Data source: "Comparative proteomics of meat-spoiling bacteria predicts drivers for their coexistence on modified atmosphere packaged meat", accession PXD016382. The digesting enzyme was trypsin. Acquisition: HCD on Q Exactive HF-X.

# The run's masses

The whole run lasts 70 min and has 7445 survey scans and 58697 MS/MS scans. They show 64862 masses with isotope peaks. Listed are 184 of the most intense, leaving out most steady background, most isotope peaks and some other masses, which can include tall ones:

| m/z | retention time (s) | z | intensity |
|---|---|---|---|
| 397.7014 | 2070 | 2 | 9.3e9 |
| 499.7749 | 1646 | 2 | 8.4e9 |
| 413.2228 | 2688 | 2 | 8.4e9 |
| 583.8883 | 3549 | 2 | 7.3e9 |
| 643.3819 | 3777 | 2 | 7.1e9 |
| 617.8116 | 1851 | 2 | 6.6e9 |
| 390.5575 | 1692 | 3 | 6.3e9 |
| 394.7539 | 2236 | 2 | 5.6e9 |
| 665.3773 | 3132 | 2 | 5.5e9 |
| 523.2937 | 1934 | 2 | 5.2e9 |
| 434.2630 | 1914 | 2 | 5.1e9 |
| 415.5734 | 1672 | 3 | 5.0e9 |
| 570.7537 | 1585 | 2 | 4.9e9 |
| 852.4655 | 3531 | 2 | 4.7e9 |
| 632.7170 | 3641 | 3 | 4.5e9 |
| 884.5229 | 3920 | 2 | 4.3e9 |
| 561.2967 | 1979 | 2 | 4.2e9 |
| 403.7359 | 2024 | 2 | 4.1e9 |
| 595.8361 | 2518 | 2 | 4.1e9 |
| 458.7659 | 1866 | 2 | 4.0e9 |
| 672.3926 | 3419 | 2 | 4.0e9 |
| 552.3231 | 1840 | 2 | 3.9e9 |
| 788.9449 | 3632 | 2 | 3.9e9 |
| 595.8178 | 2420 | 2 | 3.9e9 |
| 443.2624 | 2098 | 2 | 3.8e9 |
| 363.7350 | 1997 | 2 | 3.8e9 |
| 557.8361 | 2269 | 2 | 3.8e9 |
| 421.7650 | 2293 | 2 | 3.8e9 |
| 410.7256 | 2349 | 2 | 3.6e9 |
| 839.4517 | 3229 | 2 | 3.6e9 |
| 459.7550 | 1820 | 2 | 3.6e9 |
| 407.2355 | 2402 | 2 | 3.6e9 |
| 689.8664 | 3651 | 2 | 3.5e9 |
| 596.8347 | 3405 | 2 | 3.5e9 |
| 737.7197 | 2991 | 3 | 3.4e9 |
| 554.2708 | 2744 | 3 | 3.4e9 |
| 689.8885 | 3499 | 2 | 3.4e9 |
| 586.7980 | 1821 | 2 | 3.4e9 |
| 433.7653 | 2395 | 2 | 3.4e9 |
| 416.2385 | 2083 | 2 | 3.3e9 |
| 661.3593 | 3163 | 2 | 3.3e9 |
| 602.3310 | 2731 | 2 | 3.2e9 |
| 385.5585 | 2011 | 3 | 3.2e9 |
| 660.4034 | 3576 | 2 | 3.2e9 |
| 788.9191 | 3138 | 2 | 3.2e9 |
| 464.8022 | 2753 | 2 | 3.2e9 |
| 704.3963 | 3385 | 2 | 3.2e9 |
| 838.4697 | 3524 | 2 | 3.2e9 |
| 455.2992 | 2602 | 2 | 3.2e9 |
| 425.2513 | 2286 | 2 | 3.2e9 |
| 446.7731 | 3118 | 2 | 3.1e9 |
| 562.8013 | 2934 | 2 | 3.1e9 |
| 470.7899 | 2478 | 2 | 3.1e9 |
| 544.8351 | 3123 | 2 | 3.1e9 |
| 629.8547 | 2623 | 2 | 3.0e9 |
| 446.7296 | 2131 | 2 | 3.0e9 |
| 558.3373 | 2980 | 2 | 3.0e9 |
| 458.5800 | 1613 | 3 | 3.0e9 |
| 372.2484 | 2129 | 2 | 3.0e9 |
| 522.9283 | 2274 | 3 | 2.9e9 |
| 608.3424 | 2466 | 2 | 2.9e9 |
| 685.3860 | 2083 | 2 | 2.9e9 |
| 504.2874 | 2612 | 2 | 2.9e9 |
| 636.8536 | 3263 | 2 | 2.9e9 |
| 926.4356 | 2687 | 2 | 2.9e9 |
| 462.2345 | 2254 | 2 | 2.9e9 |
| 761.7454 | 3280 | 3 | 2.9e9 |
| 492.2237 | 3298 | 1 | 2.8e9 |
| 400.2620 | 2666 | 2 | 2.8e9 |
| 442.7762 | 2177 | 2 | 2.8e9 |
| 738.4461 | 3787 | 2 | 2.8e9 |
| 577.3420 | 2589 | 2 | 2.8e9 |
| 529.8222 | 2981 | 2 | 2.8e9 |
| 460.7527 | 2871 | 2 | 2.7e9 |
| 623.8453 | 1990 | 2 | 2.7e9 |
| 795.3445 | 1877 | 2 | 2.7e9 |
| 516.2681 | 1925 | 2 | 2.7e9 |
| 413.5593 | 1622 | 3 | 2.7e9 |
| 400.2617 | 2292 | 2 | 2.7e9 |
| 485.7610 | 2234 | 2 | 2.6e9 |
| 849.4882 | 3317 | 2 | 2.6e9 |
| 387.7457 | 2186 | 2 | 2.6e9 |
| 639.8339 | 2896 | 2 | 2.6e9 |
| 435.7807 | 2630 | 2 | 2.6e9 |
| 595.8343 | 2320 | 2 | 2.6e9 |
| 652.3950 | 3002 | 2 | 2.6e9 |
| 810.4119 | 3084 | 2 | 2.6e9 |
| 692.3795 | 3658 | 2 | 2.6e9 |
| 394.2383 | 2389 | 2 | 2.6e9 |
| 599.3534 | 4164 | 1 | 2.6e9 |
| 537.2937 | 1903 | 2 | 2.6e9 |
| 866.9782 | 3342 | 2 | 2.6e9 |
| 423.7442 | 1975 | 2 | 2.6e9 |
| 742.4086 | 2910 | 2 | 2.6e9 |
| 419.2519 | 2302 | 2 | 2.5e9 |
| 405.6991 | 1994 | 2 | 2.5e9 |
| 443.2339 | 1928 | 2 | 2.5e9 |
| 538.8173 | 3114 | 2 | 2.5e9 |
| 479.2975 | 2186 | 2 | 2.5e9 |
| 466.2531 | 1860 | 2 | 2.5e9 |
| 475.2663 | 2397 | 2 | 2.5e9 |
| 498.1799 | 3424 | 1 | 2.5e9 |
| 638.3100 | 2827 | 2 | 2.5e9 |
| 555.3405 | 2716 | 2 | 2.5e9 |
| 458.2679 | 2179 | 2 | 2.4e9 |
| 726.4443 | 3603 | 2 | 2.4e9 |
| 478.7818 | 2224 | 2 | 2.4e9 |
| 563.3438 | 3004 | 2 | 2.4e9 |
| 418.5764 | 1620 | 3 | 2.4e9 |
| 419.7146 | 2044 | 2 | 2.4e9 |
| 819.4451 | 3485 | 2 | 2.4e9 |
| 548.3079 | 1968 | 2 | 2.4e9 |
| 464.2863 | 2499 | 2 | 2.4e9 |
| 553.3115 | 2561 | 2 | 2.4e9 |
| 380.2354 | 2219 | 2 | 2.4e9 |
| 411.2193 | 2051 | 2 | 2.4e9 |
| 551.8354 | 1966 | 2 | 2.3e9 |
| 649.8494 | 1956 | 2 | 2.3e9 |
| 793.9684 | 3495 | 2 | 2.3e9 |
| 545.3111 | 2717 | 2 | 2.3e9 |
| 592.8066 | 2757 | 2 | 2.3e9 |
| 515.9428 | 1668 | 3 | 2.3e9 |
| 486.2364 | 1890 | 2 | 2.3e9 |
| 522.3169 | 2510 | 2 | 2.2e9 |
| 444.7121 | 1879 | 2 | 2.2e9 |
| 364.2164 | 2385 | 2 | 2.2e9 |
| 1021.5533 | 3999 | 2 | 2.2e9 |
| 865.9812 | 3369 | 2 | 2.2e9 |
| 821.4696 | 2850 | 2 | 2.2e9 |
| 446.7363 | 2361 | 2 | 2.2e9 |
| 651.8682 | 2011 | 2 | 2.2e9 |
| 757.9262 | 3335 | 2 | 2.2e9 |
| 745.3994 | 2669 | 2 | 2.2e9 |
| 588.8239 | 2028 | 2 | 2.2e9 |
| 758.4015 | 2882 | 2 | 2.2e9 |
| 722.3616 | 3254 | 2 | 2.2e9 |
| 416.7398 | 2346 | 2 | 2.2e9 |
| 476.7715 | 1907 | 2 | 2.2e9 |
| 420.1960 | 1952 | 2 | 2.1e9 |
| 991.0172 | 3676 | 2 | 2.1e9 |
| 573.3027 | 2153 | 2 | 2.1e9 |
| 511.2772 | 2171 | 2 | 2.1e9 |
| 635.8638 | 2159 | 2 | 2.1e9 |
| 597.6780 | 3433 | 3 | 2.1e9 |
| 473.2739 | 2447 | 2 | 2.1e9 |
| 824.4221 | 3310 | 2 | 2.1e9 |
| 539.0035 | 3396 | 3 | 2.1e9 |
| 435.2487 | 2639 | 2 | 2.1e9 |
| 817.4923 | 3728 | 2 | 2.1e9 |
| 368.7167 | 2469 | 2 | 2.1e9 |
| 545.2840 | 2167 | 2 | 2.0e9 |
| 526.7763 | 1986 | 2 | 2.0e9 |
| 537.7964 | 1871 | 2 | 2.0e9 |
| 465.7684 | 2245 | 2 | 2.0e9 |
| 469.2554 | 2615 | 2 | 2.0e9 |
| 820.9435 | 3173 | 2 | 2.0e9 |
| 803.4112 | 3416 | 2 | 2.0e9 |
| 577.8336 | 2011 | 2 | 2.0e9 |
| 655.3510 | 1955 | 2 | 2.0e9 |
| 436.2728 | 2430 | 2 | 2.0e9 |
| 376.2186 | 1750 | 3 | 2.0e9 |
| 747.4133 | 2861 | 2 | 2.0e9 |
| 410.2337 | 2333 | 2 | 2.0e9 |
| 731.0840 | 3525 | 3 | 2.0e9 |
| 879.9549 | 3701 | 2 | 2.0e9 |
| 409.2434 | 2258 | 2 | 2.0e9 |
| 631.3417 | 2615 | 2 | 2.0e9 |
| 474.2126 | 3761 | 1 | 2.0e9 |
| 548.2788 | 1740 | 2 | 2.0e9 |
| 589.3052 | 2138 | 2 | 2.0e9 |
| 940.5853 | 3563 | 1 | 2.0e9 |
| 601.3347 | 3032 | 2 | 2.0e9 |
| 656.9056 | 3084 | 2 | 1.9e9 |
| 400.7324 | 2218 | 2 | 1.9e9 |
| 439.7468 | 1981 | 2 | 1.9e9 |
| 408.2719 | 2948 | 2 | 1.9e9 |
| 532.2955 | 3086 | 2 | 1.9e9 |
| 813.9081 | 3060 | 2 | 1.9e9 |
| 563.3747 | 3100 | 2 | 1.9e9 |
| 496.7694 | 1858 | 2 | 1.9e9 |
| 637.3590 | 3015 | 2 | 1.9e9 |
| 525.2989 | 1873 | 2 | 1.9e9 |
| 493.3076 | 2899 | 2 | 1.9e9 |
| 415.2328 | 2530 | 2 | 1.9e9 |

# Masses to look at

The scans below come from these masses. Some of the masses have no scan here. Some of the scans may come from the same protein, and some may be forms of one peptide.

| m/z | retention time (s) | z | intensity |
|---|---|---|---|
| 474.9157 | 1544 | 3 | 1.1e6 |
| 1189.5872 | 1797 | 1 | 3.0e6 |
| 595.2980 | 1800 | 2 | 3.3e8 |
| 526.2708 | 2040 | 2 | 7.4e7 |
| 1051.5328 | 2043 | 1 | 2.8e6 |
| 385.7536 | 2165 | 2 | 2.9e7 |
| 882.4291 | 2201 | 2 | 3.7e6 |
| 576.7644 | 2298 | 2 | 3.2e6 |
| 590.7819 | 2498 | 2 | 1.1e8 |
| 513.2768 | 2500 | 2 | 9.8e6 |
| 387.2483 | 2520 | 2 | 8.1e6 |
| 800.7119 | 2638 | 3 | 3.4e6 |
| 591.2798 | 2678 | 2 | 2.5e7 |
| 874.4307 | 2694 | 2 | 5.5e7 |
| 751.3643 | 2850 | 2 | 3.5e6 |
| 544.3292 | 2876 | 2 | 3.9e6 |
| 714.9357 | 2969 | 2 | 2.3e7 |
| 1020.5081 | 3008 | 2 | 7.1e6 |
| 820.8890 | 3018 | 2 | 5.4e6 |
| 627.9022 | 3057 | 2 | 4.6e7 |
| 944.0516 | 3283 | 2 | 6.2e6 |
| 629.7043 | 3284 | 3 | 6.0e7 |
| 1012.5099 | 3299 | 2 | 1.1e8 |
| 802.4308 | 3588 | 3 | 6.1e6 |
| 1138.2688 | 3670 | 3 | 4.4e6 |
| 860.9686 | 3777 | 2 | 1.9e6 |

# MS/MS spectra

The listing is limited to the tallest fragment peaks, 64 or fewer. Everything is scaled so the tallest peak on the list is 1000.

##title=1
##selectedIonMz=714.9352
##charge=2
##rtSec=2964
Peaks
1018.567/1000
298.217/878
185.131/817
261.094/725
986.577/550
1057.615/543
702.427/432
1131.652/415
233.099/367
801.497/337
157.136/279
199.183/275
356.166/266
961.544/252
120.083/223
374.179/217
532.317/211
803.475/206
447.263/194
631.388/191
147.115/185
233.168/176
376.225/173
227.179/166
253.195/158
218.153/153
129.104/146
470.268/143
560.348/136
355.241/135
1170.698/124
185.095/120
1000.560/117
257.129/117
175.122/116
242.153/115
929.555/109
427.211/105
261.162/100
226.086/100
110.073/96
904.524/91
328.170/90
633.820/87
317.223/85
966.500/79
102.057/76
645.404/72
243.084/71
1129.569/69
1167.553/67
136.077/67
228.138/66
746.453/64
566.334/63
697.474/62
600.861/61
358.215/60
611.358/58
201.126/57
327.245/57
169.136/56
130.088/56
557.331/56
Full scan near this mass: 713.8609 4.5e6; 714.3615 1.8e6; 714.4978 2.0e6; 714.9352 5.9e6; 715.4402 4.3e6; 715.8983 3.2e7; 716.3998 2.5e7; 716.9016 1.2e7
Peak labels: y12 1018.567 | b3 298.217 | b2 185.131 | y13 1131.652 | a2 157.136 | y11 961.544 | y6 532.317 | y9 803.475 | y1 147.115 | y2 218.153 | y1-H2O 129.104 | y12-H2O 1000.560 | internal AVA 242.153 | y10 904.524 | y3 317.223 | y7 645.404 | internal IGG 228.138 | y8 746.453 | y13^2+ 566.334 | y2-NH3 201.126 | y1-NH3 130.088 | y13-H2O^2+ 557.331
ID: ALIIGGTGTIGSAVAK - near certain
Source protein: Short chain dehydrogenase (CNY62_01520, A0A1D2K6P8)
Probably mixed in: EMIAGQVAALATQK (2+, m/z 715.90): b2 261.094 | b3 374.179 | y3 376.225 | y4 447.263 | y5 560.348 | y6 631.388 | y7 702.427 | y8 801.497 | y9 929.555 | y10 986.577 | y11 1057.615 | y12 1170.698

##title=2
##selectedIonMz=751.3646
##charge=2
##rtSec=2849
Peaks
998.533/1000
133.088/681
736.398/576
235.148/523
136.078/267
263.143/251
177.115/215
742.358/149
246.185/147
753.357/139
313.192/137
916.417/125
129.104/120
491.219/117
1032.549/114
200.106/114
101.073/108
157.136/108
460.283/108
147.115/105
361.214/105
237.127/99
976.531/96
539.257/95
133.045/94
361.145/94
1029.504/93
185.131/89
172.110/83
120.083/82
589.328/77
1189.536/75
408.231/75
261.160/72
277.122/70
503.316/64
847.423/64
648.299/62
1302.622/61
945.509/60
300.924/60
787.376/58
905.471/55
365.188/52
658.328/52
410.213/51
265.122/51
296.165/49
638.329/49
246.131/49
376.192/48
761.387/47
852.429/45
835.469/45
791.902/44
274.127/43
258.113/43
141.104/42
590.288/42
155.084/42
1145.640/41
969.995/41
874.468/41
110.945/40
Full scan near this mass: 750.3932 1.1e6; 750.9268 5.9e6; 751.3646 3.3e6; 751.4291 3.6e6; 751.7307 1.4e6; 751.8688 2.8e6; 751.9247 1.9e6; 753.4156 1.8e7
Peak labels: imm Y 136.078 | parent-H2O^2+ 742.358 | b3 313.192 | y7 916.417 | y1-H2O 129.104 | b2 200.106 | a1 101.073 | y1 147.115 | imm C(cam) 133.045 | y8 1029.504 | a2 172.110 | imm F 120.083 | y9 1189.536 | y3 408.231 | y2 261.160 | y10 1302.622 | y6 787.376 | y5 658.328 | b3-NH3 296.165
ID: QALC(cam)IEESYFNK - near certain
Source protein: GntR family transcriptional regulator (yydK, A0A1D2KKU4)
Probably mixed in: LAQEVQGNEHISALIESEQR (3+, m/z 751.05): b2 185.131 | y6 761.387 | y8 945.509 | y9 1032.549 | y10 1145.640

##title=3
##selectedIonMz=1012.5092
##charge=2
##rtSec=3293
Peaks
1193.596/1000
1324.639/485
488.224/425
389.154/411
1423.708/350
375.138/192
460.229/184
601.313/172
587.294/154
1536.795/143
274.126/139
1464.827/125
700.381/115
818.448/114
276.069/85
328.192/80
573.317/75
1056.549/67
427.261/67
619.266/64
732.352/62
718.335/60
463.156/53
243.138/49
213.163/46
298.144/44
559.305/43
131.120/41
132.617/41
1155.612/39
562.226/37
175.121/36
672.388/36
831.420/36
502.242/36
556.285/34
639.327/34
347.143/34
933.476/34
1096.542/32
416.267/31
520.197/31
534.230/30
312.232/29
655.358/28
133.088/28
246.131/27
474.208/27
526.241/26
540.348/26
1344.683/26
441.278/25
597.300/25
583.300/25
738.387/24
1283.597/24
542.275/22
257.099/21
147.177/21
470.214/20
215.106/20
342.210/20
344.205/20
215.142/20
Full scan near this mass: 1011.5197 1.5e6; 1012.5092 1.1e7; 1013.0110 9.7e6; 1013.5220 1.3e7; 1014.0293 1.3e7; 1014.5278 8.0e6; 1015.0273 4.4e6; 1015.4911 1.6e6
Peak labels: y10 1193.596 | y11 1324.639 | b4 488.224 | b3 389.154 | y12 1423.708 | internal C(cam)DV 375.138 | a4 460.229 | b5 601.313 | y13 1536.795 | b2 274.126 | b6 700.381 | y7 818.448 | internal C(cam)D 276.069 | internal DVI 328.192 | a5 573.317 | internal DVIV 427.261 | internal VI 213.163 | y1 175.121 | a6 672.388 | b7 831.420 | y8 933.476 | y9 1096.542 | y3 416.267 | internal VIV 312.232 | a2 246.131 | y10^2+ 597.300 | b5-H2O 583.300 | b4-H2O 470.214 | internal DV 215.106 | internal IVM 344.205
ID: LC(cam)DVIVMPYDTTAEQIR - near certain
Source protein: Carbamoyl phosphate synthase small chain (pyrAA, A0A1D2JX70)

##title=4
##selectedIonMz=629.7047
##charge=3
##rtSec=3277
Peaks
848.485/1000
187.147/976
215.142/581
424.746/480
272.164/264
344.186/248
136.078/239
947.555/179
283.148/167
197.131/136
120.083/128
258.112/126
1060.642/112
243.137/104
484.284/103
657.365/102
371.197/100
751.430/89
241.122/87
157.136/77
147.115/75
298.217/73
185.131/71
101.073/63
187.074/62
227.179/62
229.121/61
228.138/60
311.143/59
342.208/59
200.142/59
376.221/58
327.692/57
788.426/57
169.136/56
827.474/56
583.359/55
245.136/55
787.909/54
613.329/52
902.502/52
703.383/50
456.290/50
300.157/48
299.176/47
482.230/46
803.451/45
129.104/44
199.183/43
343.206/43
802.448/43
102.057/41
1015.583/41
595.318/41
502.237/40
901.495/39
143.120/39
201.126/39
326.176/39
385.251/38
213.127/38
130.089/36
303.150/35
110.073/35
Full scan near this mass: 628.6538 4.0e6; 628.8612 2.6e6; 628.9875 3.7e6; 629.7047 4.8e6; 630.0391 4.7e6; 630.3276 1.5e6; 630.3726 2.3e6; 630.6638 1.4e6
Peak labels: y7 848.485 | a2 187.147 | b2 215.142 | y7^2+ 424.746 | b3 344.186 | y8 947.555 | b2-H2O 197.131 | internal GEA 258.112 | y9 1060.642 | internal LE 243.137 | internal IGEA 371.197 | y6 751.430 | internal AL-CO 157.136 | internal ALL 298.217 | internal AL 185.131 | imm Q 101.073 | internal GE 187.074 | internal LL 227.179 | y6^2+ 376.221 | y5^2+ 327.692 | internal LL-CO 199.183 | imm E 102.057 | b3-H2O 326.176 | imm H 110.073
ID: TLEIGEALLVPPHQTLR - very likely
Source protein: 16S rRNA (cytosine(967)-C(5))-methyltransferase (CNY62_11780, A0A1D2LEB1)

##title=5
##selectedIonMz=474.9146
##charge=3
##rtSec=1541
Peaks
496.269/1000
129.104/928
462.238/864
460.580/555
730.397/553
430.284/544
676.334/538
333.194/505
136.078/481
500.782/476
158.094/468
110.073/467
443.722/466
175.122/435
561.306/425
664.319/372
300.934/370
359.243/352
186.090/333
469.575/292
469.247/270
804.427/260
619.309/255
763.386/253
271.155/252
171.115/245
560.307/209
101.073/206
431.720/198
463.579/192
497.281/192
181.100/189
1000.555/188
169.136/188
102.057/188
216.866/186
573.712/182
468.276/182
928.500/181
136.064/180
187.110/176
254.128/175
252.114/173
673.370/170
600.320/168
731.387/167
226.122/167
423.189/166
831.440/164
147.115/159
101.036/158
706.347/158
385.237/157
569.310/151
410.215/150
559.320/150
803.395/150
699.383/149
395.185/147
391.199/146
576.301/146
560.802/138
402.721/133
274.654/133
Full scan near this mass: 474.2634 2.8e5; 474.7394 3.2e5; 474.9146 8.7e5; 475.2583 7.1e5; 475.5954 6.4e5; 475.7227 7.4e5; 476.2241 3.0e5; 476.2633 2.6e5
Peak labels: y4 462.238 | y6 676.334 | y3 333.194 | y9^2+ 500.782 | y1-NH3 158.094 | imm H 110.073 | y1 175.122 | y5 561.306 | parent-NH3^3+ 469.247 | y7 804.427 | b6 619.309 | y10-H2O^2+ 560.307 | b8^2+ 431.720 | y9 1000.555 | imm E 102.057 | b1 101.036 | y10^2+ 569.310 | y10-NH3^2+ 560.802 | y7^2+ 402.721
ID: (carb)-GANHPVKDVETGR - very likely
Source protein: Carbamoyl phosphate synthase small chain (pyrAA, A0A1D2JX70)

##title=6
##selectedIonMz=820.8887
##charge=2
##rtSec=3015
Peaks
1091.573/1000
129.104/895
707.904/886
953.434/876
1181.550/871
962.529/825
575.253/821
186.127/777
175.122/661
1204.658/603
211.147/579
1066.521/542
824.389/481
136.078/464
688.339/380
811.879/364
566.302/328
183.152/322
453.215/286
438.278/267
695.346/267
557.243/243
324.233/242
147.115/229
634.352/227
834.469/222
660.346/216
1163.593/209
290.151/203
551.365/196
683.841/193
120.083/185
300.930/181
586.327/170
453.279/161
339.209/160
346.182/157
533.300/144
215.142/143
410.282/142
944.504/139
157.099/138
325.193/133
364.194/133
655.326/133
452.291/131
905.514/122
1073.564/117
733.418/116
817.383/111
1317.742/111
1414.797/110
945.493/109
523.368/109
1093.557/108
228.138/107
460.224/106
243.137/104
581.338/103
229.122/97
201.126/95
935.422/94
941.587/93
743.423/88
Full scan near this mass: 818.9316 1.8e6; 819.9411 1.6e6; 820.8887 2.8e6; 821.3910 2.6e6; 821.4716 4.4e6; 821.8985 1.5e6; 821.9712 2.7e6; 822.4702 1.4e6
Peak labels: y7 953.434 | y9 1181.550 | b5 575.253 | y1 175.122 | y8 1066.521 | y6 824.389 | imm Y 136.078 | b6 688.339 | parent-H2O^2+ 811.879 | y4 566.302 | y3 453.215 | y5 695.346 | b5-H2O 557.243 | a6 660.346 | y2 290.151 | y11^2+ 683.841 | y10^2+ 655.326 | b7 817.383 | b4 460.224 | y7-H2O 935.422
ID: (pyro)-QYGKDIEEELYDR - near certain
Source protein: 16S rRNA (cytosine(967)-C(5))-methyltransferase (CNY62_11780, A0A1D2LEB1)
Probably mixed in: VGAPLIEGATVTGTVEK (2+, m/z 821.47): y1 147.115 | b2 157.099 | b3 228.138 | b4 325.193 | b5 438.278 | y5 533.300 | b6 551.365 | y6 634.352 | y7 733.418 | y8 834.469 | y10 962.529 | y11 1091.573 | y12 1204.658 | y13 1317.742 | y14 1414.797

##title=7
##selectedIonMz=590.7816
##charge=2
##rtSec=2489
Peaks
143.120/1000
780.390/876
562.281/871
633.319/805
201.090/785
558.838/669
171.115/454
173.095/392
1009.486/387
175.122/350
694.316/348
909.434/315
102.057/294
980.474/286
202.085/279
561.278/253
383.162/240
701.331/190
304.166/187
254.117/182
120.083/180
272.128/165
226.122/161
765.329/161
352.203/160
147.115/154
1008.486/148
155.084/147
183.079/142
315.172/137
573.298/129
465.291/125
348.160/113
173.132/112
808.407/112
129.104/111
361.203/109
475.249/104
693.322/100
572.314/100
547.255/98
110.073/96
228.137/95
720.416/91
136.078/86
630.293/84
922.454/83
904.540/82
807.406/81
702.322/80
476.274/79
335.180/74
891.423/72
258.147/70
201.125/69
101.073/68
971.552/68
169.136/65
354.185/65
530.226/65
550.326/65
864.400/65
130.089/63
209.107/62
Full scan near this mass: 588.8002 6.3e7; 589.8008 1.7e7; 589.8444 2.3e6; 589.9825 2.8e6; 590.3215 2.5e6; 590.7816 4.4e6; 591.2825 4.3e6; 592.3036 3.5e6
Peak labels: y6 780.390 | y4 562.281 | y5 633.319 | b2 201.090 | a2 173.095 | y1 175.122 | y7 909.434 | a1 102.057 | y8 980.474 | internal SN 202.085 | b4-H2O 383.162 | b3-H2O 254.117 | imm F 120.083 | b3 272.128 | b2-H2O 183.079 | internal AEF 348.160 | y2 361.203 | y3 475.249 | y7-H2O 891.423
ID: EAAEFASNWR - near certain
Source protein: Carbamoyl phosphate synthase small chain (pyrAA, A0A1D2JX70)
Probably mixed in: LTHLPTGIAVAM(ox)QDER (3+, m/z 589.98): y2 304.166 | b3 352.203 | b4 465.291 | y4 547.255 | b7 720.416 | y6 765.329 | y7 864.400 | b9 904.540

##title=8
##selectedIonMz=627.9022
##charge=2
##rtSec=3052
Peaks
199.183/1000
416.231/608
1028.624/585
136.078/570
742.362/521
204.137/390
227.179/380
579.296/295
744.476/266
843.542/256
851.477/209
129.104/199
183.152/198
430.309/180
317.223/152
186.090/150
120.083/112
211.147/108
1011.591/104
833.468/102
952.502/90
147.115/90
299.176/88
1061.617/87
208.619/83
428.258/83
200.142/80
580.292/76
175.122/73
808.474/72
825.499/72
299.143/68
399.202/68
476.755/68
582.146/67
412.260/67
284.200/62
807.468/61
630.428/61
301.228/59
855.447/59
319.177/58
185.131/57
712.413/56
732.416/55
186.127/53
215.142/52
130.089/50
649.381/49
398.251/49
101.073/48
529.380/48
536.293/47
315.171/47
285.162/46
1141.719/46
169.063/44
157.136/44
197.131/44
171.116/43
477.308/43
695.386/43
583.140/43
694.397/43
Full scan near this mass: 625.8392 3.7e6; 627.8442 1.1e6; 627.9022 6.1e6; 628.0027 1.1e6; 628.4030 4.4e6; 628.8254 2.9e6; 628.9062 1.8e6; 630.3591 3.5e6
Peak labels: a2 199.183 | y10 1028.624 | y2 204.137 | b2 227.179 | y7 744.476 | y8 843.542 | y1-H2O 129.104 | y4 430.309 | y3 317.223 | internal GQ 186.090 | y10-NH3 1011.591 | y1 147.115 | internal LGQ 299.176 | internal NTVL 428.258 | b8-NH3 808.474 | b8 825.499 | internal GQVN 399.202 | b4 412.260 | b3 284.200 | y6 630.428 | y2-H2O 186.127 | y1-NH3 130.089 | imm Q 101.073 | y5 529.380 | internal VNT 315.171 | internal GQV 285.162 | y11 1141.719 | internal LG 171.116
ID: LLGQVNTVLIGK - near certain
Source protein: Short chain dehydrogenase (CNY62_01520, A0A1D2K6P8)

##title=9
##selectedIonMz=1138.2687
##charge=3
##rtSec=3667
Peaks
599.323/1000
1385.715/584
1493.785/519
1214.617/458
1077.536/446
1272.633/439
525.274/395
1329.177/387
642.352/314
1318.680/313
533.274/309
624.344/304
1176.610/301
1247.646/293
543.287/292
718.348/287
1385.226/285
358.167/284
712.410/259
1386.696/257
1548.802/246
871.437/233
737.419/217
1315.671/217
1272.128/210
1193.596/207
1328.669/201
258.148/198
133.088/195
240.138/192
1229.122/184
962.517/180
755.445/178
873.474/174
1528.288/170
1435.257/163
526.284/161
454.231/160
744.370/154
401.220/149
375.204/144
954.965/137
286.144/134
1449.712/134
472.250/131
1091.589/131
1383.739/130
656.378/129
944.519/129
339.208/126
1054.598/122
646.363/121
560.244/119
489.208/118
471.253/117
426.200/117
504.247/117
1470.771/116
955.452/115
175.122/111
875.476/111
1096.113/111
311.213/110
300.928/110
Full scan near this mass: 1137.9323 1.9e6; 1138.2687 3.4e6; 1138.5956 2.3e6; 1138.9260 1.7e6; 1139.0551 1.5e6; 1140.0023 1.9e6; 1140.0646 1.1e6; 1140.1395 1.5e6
Peak labels: y11 1214.617 | y25^2+ isotope 1272.633 | b6-H2O 525.274 | y26^2+ isotope 1329.177 | b7 642.352 | y5 533.274 | b7-H2O 624.344 | b6 543.287 | y27^2+ 1385.226 | b8-H2O 737.419 | y12 1315.671 | y25^2+ 1272.128 | y26^2+ 1328.669 | b3 258.148 | b3-H2O 240.138 | b8 755.445 | b5-H2O 454.231 | y3 375.204 | internal VDA 286.144 | b5 472.250 | b4-H2O 339.208 | y6 646.363
ID: VGTVDAVIISAGSAHFGPLATMTPEDNLLSANNK isolated at M+2 - toss-up; else VGTVDAVIISAGAAHFGPLATM(ox)TPEDNLLSANNK isolated at M+2 - long shot
Another sequence also explains some of the peaks.
Source protein: Short chain dehydrogenase (CNY62_01520, A0A1D2K6P8), if the peptide is right

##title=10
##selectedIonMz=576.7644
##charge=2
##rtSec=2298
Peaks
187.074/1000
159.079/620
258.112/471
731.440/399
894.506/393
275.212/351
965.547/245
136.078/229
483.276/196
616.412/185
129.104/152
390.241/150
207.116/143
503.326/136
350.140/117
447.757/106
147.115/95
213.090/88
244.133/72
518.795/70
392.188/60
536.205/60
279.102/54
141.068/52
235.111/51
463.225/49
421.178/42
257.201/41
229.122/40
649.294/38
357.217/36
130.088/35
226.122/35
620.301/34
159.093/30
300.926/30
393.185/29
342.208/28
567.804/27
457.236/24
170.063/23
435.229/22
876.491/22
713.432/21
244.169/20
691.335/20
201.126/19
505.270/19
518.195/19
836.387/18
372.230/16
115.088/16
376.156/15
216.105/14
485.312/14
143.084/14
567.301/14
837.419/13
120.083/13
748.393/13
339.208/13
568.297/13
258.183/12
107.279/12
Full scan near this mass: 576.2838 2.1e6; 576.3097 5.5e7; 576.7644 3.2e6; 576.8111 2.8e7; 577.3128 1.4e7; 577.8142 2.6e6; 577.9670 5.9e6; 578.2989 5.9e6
Peak labels: y1-H2O 129.104 | y1 147.115 | y1-NH3 130.088 | imm W 159.093 | y2 244.169 | b4 518.195 | y7 836.387 | imm F 120.083
ID: WESDENFPK isolated at M+1 - likely
Source protein: Predicted transcriptional regulator (BTBSAS_20280, A0A1D2KE12), if the peptide is right

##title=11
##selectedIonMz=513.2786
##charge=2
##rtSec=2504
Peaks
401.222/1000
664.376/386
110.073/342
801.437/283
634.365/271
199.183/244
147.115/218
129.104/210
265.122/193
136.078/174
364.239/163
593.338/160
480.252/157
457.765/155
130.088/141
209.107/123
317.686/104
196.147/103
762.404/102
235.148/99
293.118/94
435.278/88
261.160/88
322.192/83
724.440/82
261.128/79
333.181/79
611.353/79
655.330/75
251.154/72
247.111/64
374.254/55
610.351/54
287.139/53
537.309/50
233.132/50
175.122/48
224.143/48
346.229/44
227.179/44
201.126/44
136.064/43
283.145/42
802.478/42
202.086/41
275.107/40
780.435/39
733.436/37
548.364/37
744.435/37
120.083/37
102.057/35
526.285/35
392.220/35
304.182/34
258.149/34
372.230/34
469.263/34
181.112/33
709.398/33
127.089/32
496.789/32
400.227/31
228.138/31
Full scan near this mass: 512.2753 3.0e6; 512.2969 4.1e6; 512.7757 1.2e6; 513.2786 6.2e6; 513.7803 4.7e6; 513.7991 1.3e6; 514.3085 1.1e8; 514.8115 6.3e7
Peak labels: y5 634.365 | y1 147.115 | y1-H2O 129.104 | a2 265.122 | imm Y 136.078 | y1-NH3 130.088 | y5^2+ 317.686 | b2 293.118 | y2 261.160 | y4 537.309 | b2-H2O 275.107 | y6 733.436 | a1 102.057
ID: EYVPYLNK - near certain
Source protein: GntR family transcriptional regulator (yydK, A0A1D2KKU4)

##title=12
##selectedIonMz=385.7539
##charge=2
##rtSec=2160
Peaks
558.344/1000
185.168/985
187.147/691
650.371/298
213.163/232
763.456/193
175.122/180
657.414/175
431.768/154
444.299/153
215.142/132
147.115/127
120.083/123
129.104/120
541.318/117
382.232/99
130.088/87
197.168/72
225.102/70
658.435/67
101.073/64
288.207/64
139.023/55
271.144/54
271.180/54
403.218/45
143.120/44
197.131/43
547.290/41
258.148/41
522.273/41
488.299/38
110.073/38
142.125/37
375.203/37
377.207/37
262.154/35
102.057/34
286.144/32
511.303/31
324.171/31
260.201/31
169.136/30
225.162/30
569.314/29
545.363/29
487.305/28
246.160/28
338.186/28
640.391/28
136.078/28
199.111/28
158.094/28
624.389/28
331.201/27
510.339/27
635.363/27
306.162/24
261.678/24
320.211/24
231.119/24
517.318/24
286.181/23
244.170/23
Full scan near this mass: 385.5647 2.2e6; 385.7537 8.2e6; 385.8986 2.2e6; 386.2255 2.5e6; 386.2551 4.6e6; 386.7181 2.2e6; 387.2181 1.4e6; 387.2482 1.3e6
Peak labels: y5 558.344 | a2 185.168 | b2 213.163 | y1 175.122 | y6 657.414 | y4 444.299 | y5-NH3 541.318 | y2 288.207 | internal VNG 271.144 | y2-NH3 271.180 | y6-NH3 640.391 | y1-NH3 158.094
ID: LVNGVLR - very likely
Source protein: 16S rRNA (cytosine(967)-C(5))-methyltransferase (CNY62_11780, A0A1D2LEB1)

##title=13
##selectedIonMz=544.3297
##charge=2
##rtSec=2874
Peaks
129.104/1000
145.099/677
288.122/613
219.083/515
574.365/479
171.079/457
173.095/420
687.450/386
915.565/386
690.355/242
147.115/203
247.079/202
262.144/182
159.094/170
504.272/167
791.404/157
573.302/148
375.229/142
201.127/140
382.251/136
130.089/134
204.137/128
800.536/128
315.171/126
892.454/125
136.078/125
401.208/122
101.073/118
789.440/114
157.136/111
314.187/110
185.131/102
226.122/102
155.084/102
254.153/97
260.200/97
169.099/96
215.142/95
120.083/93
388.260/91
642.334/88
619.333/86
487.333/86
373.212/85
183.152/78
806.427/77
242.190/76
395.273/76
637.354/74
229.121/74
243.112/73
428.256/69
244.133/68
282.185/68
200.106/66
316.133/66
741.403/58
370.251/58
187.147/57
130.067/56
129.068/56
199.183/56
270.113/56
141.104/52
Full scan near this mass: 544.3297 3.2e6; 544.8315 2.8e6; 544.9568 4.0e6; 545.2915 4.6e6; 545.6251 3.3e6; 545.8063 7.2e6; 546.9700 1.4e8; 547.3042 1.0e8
Peak labels: y1-H2O 129.104 | a2 145.099 | b3 288.122 | y5 574.365 | b2 173.095 | y6 687.450 | y8 915.565 | y1 147.115 | y1-NH3 130.089 | y7 800.536 | internal SVQ 315.171 | b4 401.208 | imm Q 101.073 | b2-H2O 155.084 | y2 260.200 | y3 388.260 | y4 487.333 | a4 373.212 | y2-H2O 242.190 | internal ISVQ 428.256 | y3-H2O 370.251 | b3-H2O 270.113
ID: TADLISVQIK - near certain
Source protein: Predicted membrane protein (BTBSAS_100024, A0A1D2LZA2)
Probably mixed in: DMIKPGVTTWEIDK (3+, m/z 544.96): b2 247.079 | y2 262.144 | y3 375.229 | y4 504.272 | b6 642.334 | y5 690.355 | b7 741.403 | y6 791.404 | y7 892.454

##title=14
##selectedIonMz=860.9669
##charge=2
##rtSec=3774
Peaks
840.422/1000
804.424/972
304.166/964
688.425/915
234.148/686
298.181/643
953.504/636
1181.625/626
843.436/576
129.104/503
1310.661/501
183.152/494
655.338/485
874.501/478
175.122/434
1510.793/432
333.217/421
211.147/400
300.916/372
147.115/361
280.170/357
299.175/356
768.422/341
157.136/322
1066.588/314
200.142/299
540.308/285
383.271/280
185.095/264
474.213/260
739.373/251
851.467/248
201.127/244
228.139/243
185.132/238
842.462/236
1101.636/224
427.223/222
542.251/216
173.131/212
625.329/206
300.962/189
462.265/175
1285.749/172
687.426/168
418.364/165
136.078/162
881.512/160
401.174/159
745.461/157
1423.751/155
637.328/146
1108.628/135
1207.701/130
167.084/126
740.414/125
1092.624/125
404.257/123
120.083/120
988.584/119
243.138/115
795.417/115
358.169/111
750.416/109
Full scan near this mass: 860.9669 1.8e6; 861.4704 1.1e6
Peak labels: y7 840.422 | y14^2+ 804.424 | y2 234.148 | b3 298.181 | y8 953.504 | y10 1181.625 | y1-H2O 129.104 | y11 1310.661 | a2 183.152 | b6 655.338 | y13 1510.793 | y3 333.217 | b2 211.147 | y1 147.115 | b3-H2O 280.170 | b7 768.422 | y9 1066.588 | b5 540.308 | internal PS 185.095 | y6 739.373 | internal SL 201.127 | internal PSLE 427.223 | internal PSLED 542.251 | internal SL-CO 173.131 | y5 625.329 | y4 462.265 | imm Y 136.078 | b8 881.512 | y12 1423.751 | b6-H2O 637.328 | internal PS-H2O 167.084 | internal LE 243.138 | y14-H2O^2+ 795.417 | internal LED 358.169 | b7-H2O 750.416
ID: LPSLEDLITNYEVSK - near certain
Source protein: GntR family transcriptional regulator (yydK, A0A1D2KKU4)

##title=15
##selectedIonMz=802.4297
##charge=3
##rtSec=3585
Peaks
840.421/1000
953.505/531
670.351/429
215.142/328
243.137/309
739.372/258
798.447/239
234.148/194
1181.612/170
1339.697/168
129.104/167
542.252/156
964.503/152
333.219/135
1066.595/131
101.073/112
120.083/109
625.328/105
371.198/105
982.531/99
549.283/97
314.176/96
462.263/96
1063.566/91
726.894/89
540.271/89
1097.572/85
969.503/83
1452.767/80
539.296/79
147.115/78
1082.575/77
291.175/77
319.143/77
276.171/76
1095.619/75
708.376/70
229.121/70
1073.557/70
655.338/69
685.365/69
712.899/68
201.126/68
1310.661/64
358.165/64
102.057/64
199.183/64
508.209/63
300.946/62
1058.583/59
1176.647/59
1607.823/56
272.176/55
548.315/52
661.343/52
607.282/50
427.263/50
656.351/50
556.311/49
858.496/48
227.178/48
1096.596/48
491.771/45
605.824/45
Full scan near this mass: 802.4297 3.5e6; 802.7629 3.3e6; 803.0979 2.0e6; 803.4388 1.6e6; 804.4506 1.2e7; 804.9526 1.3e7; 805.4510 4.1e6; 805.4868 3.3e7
Against scan 14, this peptide measures about 684.35 Da heavier. The peaks in common include scan 14's y4, y5, y6, y7, y8, y9, y10 and y11. Moved by the same mass: scan 14's b3 to 982.531 (b9 here), b6 to 1339.697 (b12 here), b7 to 1452.767 (b13 here).
Peak labels: y7 840.421 | y8 953.505 | b12^2+ 670.351 | a2 215.142 | b2 243.137 | y6 739.372 | b7 798.447 | y2 234.148 | y10 1181.612 | b12 1339.697 | y1-H2O 129.104 | internal PSLED 542.252 | y3 333.219 | y9 1066.595 | imm Q 101.073 | y5 625.328 | b3 371.198 | b9 982.531 | y4 462.263 | b13^2+ 726.894 | b13 1452.767 | y1 147.115 | b10 1095.619 | internal DL 229.121 | y19-NH3^2+ 1073.557 | internal PSLEDL 655.338 | b6 685.365 | internal SL 201.126 | y11 1310.661 | internal LED 358.165 | imm E 102.057 | internal LI-CO 199.183 | internal TNYE 508.209 | b10^2+ 548.315 | b12-H2O^2+ 661.343 | internal LI 227.178 | b9^2+ 491.771
ID: LEQGEKLPSLEDLITNYEVSK - near certain
Source protein: GntR family transcriptional regulator (yydK, A0A1D2KKU4)

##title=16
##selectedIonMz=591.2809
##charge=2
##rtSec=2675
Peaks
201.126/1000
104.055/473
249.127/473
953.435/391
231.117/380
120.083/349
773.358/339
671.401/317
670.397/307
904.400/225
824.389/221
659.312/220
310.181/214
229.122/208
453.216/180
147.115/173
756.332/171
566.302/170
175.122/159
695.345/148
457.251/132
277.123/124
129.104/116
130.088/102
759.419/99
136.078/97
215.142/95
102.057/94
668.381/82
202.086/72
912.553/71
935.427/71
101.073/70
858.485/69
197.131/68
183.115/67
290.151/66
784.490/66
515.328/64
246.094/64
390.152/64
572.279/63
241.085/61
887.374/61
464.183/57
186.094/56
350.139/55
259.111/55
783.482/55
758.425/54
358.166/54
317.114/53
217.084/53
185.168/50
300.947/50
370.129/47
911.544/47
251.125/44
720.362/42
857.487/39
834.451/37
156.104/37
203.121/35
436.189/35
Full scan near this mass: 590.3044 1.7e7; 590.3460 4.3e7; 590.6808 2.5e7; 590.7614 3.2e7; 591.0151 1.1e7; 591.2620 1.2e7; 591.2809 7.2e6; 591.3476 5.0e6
Against scan 6, the neutral mass is about 459.22 Da lighter. The peaks in common include scan 6's y1, y2, y3, y4, y5, y6 and y7. Shifted by that mass: scan 6's b6 to 229.122 (b2 here), b7 to 358.166 (b3 here).
Peak labels: a2 201.126 | y7 953.435 | y6 824.389 | b2 229.122 | y3 453.216 | y4 566.302 | y1 175.122 | y5 695.345 | imm Y 136.078 | imm E 102.057 | y7-H2O 935.427 | y2 290.151 | b3 358.166 | y3-NH3 436.189
ID: DIEEELYDR - near certain
Source protein: 16S rRNA (cytosine(967)-C(5))-methyltransferase (CNY62_11780, A0A1D2LEB1)

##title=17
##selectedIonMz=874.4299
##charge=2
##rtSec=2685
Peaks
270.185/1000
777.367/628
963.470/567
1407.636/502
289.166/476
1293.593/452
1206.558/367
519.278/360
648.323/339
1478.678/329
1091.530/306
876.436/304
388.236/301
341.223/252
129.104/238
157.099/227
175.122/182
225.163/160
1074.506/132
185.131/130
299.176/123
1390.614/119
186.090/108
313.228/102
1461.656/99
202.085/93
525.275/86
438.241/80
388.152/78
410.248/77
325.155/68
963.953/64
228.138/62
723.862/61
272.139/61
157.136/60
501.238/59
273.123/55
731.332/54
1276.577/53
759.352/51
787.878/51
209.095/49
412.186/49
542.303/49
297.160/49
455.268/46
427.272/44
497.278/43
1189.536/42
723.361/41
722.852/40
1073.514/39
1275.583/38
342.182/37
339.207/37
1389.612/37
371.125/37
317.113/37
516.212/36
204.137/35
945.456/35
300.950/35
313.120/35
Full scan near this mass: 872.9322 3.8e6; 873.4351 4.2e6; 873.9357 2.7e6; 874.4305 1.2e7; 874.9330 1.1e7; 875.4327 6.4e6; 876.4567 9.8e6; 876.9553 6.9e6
Peak labels: b3 270.185 | y6 777.367 | y8 963.470 | y12 1407.636 | y2 289.166 | y11 1293.593 | y10 1206.558 | y4 519.278 | y5 648.323 | y13 1478.678 | y9 1091.530 | y7 876.436 | y3 388.236 | b4 341.223 | a2 129.104 | b2 157.099 | y1 175.122 | y9-NH3 1074.506 | internal IA 185.131 | internal IAN 299.176 | y12-NH3 1390.614 | internal AN 186.090 | a4 313.228 | y13-NH3 1461.656 | internal NS 202.085 | b6-NH3 525.275 | b5-NH3 438.241 | internal ANSD 388.152 | y2-NH3 272.139 | internal IA-CO 157.136 | internal ANS 273.123 | y13-NH3^2+ 731.332 | y11-NH3 1276.577 | y6-H2O 759.352 | y14-NH3^2+ 787.878 | b6 542.303 | b5 455.268 | a5 427.272 | y10-NH3 1189.536 | y9-H2O 1073.514 | y11-H2O 1275.583 | internal NSD 317.113 | y8-H2O 945.456
ID: GVIANSDQSVEEMVNR - near certain
Source protein: Carbamoyl phosphate synthase small chain (pyrAA, A0A1D2JX70)

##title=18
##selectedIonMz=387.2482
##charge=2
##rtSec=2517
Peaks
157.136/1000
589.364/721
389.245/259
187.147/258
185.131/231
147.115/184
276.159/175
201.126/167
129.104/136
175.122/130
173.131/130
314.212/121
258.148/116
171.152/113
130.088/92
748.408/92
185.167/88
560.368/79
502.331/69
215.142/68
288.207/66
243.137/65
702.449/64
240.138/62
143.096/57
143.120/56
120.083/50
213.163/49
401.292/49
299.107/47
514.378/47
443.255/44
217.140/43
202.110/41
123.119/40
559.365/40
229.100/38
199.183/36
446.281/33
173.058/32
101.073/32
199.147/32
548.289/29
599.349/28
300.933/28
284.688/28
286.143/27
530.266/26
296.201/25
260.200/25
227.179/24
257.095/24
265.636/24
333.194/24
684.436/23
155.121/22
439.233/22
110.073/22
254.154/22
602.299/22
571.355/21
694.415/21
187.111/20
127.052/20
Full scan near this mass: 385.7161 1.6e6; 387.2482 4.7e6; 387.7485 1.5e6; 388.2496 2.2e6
Peak labels: a2 157.136 | y5 589.364 | y3 389.245 | b2 185.131 | y1 147.115 | y2 276.159 | internal LS 201.126 | y1-H2O 129.104 | internal LS-CO 173.131 | internal LSI 314.212 | y2-H2O 258.148 | y1-NH3 130.088 | y4 502.331 | internal LE-CO 215.142 | internal LE 243.137 | y6 702.449 | internal SILE 443.255 | internal IL-CO 199.183 | internal LSI-H2O 296.201 | internal IL 227.179 | y6-H2O 684.436 | b3-H2O 254.154 | y5-H2O 571.355
ID: ALSILEK - near certain
Source protein: GntR family transcriptional regulator (yydK, A0A1D2KKU4)

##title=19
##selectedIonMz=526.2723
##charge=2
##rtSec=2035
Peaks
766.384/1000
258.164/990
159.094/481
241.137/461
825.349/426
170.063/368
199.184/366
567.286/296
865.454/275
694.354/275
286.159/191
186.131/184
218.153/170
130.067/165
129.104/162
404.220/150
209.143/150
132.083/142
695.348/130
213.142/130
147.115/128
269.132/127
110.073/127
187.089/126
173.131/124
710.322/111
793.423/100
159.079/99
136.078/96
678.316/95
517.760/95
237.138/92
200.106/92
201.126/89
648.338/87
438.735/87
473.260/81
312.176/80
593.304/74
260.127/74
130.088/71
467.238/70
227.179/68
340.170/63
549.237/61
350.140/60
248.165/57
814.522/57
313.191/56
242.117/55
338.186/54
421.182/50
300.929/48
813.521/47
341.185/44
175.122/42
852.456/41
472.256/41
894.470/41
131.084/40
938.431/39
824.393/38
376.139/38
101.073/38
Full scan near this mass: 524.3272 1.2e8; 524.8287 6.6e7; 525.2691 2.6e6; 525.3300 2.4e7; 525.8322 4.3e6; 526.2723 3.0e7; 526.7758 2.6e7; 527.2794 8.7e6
Peak labels: y7 766.384 | a2 258.164 | imm W 159.094 | y5 567.286 | y8 865.454 | b2 286.159 | y2 218.153 | y1-H2O 129.104 | y4 404.220 | y6 695.348 | y1 147.115 | imm Y 136.078 | y6-NH3 678.316 | parent-NH3^2+ 517.760 | internal AQ 200.106 | y2-NH3 201.126 | y1-NH3 130.088 | internal YGE 350.140 | imm Q 101.073
ID: WVAQYGEAK - near certain
Source protein: 16S rRNA (cytosine(967)-C(5))-methyltransferase (CNY62_11780, A0A1D2LEB1)
Probably mixed in: TGTVTMDVTK (2+, m/z 526.78): b2 159.079 | y2 248.165 | b3 260.127 | y5 593.304 | y6 694.354 | y7 793.423 | y8 894.470

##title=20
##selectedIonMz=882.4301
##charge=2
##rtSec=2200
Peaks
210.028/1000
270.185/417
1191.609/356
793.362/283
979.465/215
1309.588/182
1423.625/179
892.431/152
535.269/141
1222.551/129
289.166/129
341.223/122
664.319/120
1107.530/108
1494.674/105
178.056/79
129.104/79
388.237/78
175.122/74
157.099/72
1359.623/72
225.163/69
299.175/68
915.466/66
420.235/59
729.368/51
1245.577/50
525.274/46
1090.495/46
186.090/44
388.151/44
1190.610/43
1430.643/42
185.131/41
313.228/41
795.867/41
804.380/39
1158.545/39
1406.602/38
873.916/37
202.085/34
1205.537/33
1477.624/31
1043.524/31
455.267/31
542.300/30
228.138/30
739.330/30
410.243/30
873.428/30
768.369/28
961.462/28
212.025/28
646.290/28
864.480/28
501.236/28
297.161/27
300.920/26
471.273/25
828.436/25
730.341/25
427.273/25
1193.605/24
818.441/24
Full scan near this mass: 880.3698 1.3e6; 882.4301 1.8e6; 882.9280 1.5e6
Compared with scan 17, this peptide measures about 16.00 Da heavier. Recurring here: scan 17's b2, b3, b4, b5, b6, y1, y2 and y3. Moved by the same mass: scan 17's y4 to 535.269, y5 to 664.319, y6 to 793.362, y7 to 892.431, y8 to 979.465.
Peak labels: b3 270.185 | y6 793.362 | y8 979.465 | y11 1309.588 | y12 1423.625 | y7 892.431 | y4 535.269 | y10 1222.551 | y2 289.166 | b4 341.223 | y5 664.319 | y9 1107.530 | y13 1494.674 | a2 129.104 | y3 388.237 | y1 175.122 | b2 157.099 | internal IAN 299.175 | y8-CH4SO 915.466 | y6-CH4SO 729.368 | b6-NH3 525.274 | y9-NH3 1090.495 | internal AN 186.090 | internal ANSD 388.151 | internal IA 185.131 | a4 313.228 | y14-NH3^2+ 795.867 | y14^2+ 804.380 | y12-NH3 1406.602 | parent-NH3^2+ 873.916 | internal NS 202.085 | y10-NH3 1205.537 | y9-CH4SO 1043.524 | b5 455.267 | b6 542.300 | y13-NH3^2+ 739.330 | parent-H2O^2+ 873.428 | b8-NH3 768.369 | y8-H2O 961.462 | y11-H2O^2+ 646.290 | y4-CH4SO 471.273 | y7-CH4SO 828.436 | a5 427.273
ID: GVIANSDQSVEEM(ox)VNR - near certain
Source protein: Carbamoyl phosphate synthase small chain (pyrAA, A0A1D2JX70)

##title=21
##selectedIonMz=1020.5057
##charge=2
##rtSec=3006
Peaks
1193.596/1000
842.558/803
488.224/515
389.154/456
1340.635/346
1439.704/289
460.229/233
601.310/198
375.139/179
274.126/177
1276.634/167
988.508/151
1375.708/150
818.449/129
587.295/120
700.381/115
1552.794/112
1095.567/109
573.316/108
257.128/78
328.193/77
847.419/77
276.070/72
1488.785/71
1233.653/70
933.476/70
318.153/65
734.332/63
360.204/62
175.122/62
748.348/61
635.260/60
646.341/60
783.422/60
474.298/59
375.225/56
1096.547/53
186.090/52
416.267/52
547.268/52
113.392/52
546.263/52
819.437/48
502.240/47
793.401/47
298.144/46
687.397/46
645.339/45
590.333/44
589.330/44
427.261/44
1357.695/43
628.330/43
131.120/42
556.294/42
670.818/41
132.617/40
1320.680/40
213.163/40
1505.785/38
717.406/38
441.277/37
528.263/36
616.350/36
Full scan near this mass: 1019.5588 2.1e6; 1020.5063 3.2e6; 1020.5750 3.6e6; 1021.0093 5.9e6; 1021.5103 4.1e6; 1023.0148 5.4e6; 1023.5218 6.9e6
Compared with scan 3, this peptide measures about 15.99 Da heavier. Shared peaks include scan 3's b5, b6, y1, y3, y7, y8, y9 and y10. Shifted by that mass: that scan's b7 to 847.419, y11 to 1340.635, y12 to 1439.704, y13 to 1552.794.
Peak labels: y10 1193.596 | b4 488.224 | b3 389.154 | y11 1340.635 | y12 1439.704 | a4 460.229 | b5 601.310 | internal C(cam)DV 375.139 | b2 274.126 | y11-CH4SO 1276.634 | parent-CH4SO^2+ 988.508 | y12-CH4SO 1375.708 | y7 818.449 | b6 700.381 | y13 1552.794 | a5 573.316 | internal DVI 328.193 | b7 847.419 | internal C(cam)D 276.070 | y13-CH4SO 1488.785 | y8 933.476 | y1 175.122 | b7-CH4SO 783.422 | y9 1096.547 | y3 416.267 | internal DVIV 427.261 | y11^2+ 670.818 | internal VI 213.163 | y6 717.406 | y5 616.350
ID: LC(cam)DVIVM(ox)PYDTTAEQIR - near certain
Source protein: Carbamoyl phosphate synthase small chain (pyrAA, A0A1D2JX70)

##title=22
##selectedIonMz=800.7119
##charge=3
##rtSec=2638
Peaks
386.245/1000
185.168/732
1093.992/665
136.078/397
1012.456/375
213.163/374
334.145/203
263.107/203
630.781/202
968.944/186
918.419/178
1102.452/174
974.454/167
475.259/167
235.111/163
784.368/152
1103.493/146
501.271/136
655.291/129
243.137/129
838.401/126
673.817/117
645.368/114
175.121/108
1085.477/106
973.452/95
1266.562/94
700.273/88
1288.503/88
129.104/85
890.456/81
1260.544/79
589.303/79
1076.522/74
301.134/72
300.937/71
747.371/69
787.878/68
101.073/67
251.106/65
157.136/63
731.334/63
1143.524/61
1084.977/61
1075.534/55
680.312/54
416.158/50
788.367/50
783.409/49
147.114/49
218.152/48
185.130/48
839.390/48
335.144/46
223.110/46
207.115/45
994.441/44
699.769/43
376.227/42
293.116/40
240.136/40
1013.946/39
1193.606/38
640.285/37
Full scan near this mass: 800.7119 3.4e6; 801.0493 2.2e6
Peak labels: a2 185.168 | y17^2+ 1093.992 | imm Y 136.078 | y16^2+ 1012.456 | b2 213.163 | y15^2+ 968.944 | y14^2+ 918.419 | y13^2+ 838.401 | y10^2+ 673.817 | y1 175.121 | y17-NH3^2+ 1085.477 | y12^2+ 787.878 | internal YS 251.106 | y11^2+ 731.334 | y18^2+ 1143.524 | y17-H2O^2+ 1084.977 | internal YS-CO 223.110 | b3 376.227
ID: LVYSTC(cam)TIDEDENRNVWER isolated at M+1 - near certain
Source protein: 16S rRNA (cytosine(967)-C(5))-methyltransferase (CNY62_11780, A0A1D2LEB1)

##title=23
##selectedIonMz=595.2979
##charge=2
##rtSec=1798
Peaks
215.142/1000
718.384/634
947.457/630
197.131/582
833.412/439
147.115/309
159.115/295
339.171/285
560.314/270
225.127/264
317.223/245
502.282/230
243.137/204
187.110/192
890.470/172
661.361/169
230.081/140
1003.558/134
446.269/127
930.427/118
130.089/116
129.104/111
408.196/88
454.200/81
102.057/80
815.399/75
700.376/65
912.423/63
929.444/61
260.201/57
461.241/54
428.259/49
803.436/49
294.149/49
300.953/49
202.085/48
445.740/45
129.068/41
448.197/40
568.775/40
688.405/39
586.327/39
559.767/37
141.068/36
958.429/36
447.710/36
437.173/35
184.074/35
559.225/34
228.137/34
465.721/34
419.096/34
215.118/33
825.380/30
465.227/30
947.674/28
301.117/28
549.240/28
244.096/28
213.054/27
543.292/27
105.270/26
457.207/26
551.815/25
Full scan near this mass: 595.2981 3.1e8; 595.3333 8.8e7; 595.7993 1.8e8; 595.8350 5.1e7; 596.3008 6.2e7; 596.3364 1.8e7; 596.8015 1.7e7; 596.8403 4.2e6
Peak labels: a2 215.142 | y7 718.384 | y9 947.457 | y8 833.412 | y1 147.115 | b3-H2O 339.171 | y5 560.314 | b2-H2O 225.127 | y3 317.223 | b2 243.137 | y6 661.361 | internal ND 230.081 | y4 446.269 | y9-NH3 930.427 | y1-NH3 130.089 | y1-H2O 129.104 | b4-H2O 454.200 | a1 102.057 | y8-H2O 815.399 | y7-H2O 700.376 | y9-H2O 929.444 | y2 260.201 | y4-H2O 428.259 | internal ND-CO 202.085 | internal LN 228.137 | y9-NH3^2+ 465.721 | y9-H2O^2+ 465.227 | internal NEG 301.117 | internal NE 244.096
ID: ELNDGTNEGLK - near certain
Source protein: Carbamoyl phosphate synthase small chain (pyrAA, A0A1D2JX70)

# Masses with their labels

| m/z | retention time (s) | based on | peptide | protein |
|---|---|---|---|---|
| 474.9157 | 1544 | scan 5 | (carb)-GANHPVKDVETGR | pyrAA |
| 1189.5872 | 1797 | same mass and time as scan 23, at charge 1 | ELNDGTNEGLK | pyrAA |
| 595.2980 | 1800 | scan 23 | ELNDGTNEGLK | pyrAA |
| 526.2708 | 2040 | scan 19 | WVAQYGEAK | 16S rRNA (cytosine(967)-C(5))-methyltransferase (A0A1D2LEB1) |
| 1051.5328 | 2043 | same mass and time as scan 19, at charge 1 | WVAQYGEAK | 16S rRNA (cytosine(967)-C(5))-methyltransferase (A0A1D2LEB1) |
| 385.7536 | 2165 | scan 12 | LVNGVLR | 16S rRNA (cytosine(967)-C(5))-methyltransferase (A0A1D2LEB1) |
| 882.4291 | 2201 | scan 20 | GVIANSDQSVEEM(ox)VNR | pyrAA |
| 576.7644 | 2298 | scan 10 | WESDENFPK isolated at M+1 (uncertain) | Predicted transcriptional regulator (A0A1D2KE12), if the peptide is right |
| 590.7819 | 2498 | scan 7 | EAAEFASNWR | pyrAA |
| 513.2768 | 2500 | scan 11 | EYVPYLNK | yydK |
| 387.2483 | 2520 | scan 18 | ALSILEK | yydK |
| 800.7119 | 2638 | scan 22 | LVYSTC(cam)TIDEDENRNVWER isolated at M+1 | 16S rRNA (cytosine(967)-C(5))-methyltransferase (A0A1D2LEB1) |
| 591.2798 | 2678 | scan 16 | DIEEELYDR | 16S rRNA (cytosine(967)-C(5))-methyltransferase (A0A1D2LEB1) |
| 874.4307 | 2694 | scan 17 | GVIANSDQSVEEMVNR | pyrAA |
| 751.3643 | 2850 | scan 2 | QALC(cam)IEESYFNK | yydK |
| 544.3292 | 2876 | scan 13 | TADLISVQIK | Predicted membrane protein (A0A1D2LZA2) |
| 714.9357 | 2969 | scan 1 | ALIIGGTGTIGSAVAK | Short chain dehydrogenase (A0A1D2K6P8) |
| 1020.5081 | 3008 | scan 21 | LC(cam)DVIVM(ox)PYDTTAEQIR | pyrAA |
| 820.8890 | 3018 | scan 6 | (pyro)-QYGKDIEEELYDR | 16S rRNA (cytosine(967)-C(5))-methyltransferase (A0A1D2LEB1) |
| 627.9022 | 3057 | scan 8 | LLGQVNTVLIGK | Short chain dehydrogenase (A0A1D2K6P8) |
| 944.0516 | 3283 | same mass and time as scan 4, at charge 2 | TLEIGEALLVPPHQTLR | 16S rRNA (cytosine(967)-C(5))-methyltransferase (A0A1D2LEB1) |
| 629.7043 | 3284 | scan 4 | TLEIGEALLVPPHQTLR | 16S rRNA (cytosine(967)-C(5))-methyltransferase (A0A1D2LEB1) |
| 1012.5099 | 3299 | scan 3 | LC(cam)DVIVMPYDTTAEQIR | pyrAA |
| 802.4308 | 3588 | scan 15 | LEQGEKLPSLEDLITNYEVSK | yydK |
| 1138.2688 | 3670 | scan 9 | VGTVDAVIISAGSAHFGPLATMTPEDNLLSANNK isolated at M+2 (uncertain) | Short chain dehydrogenase (A0A1D2K6P8), if the peptide is right |
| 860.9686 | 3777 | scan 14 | LPSLEDLITNYEVSK | yydK |

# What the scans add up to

- Scans 1 and 8: 2 peptides of Short chain dehydrogenase (CNY62_01520, A0A1D2K6P8). These scans cover residues 4-19 and 87-98 of its 200 residues. Scan 9 may belong here too.
- Scans 2, 11, 14, 15 and 18: 5 peptides of GntR family transcriptional regulator (yydK, A0A1D2KKU4). These scans cover residues 20-40, 46-52 and 132-151 of its 236 residues.
- Scans 3, 5, 7, 17, 20, 21 and 23: 5 peptides of Carbamoyl phosphate synthase small chain (pyrAA, A0A1D2JX70). These scans cover residues 83-92, 129-144, 192-208, 270-282 and 310-320 of its 363 residues.
- Scans 4, 6, 12, 16, 19 and 22: 6 peptides of 16S rRNA (cytosine(967)-C(5))-methyltransferase (CNY62_11780, A0A1D2LEB1). These scans cover residues 119-125, 160-185, 315-327 and 379-397 of its 445 residues.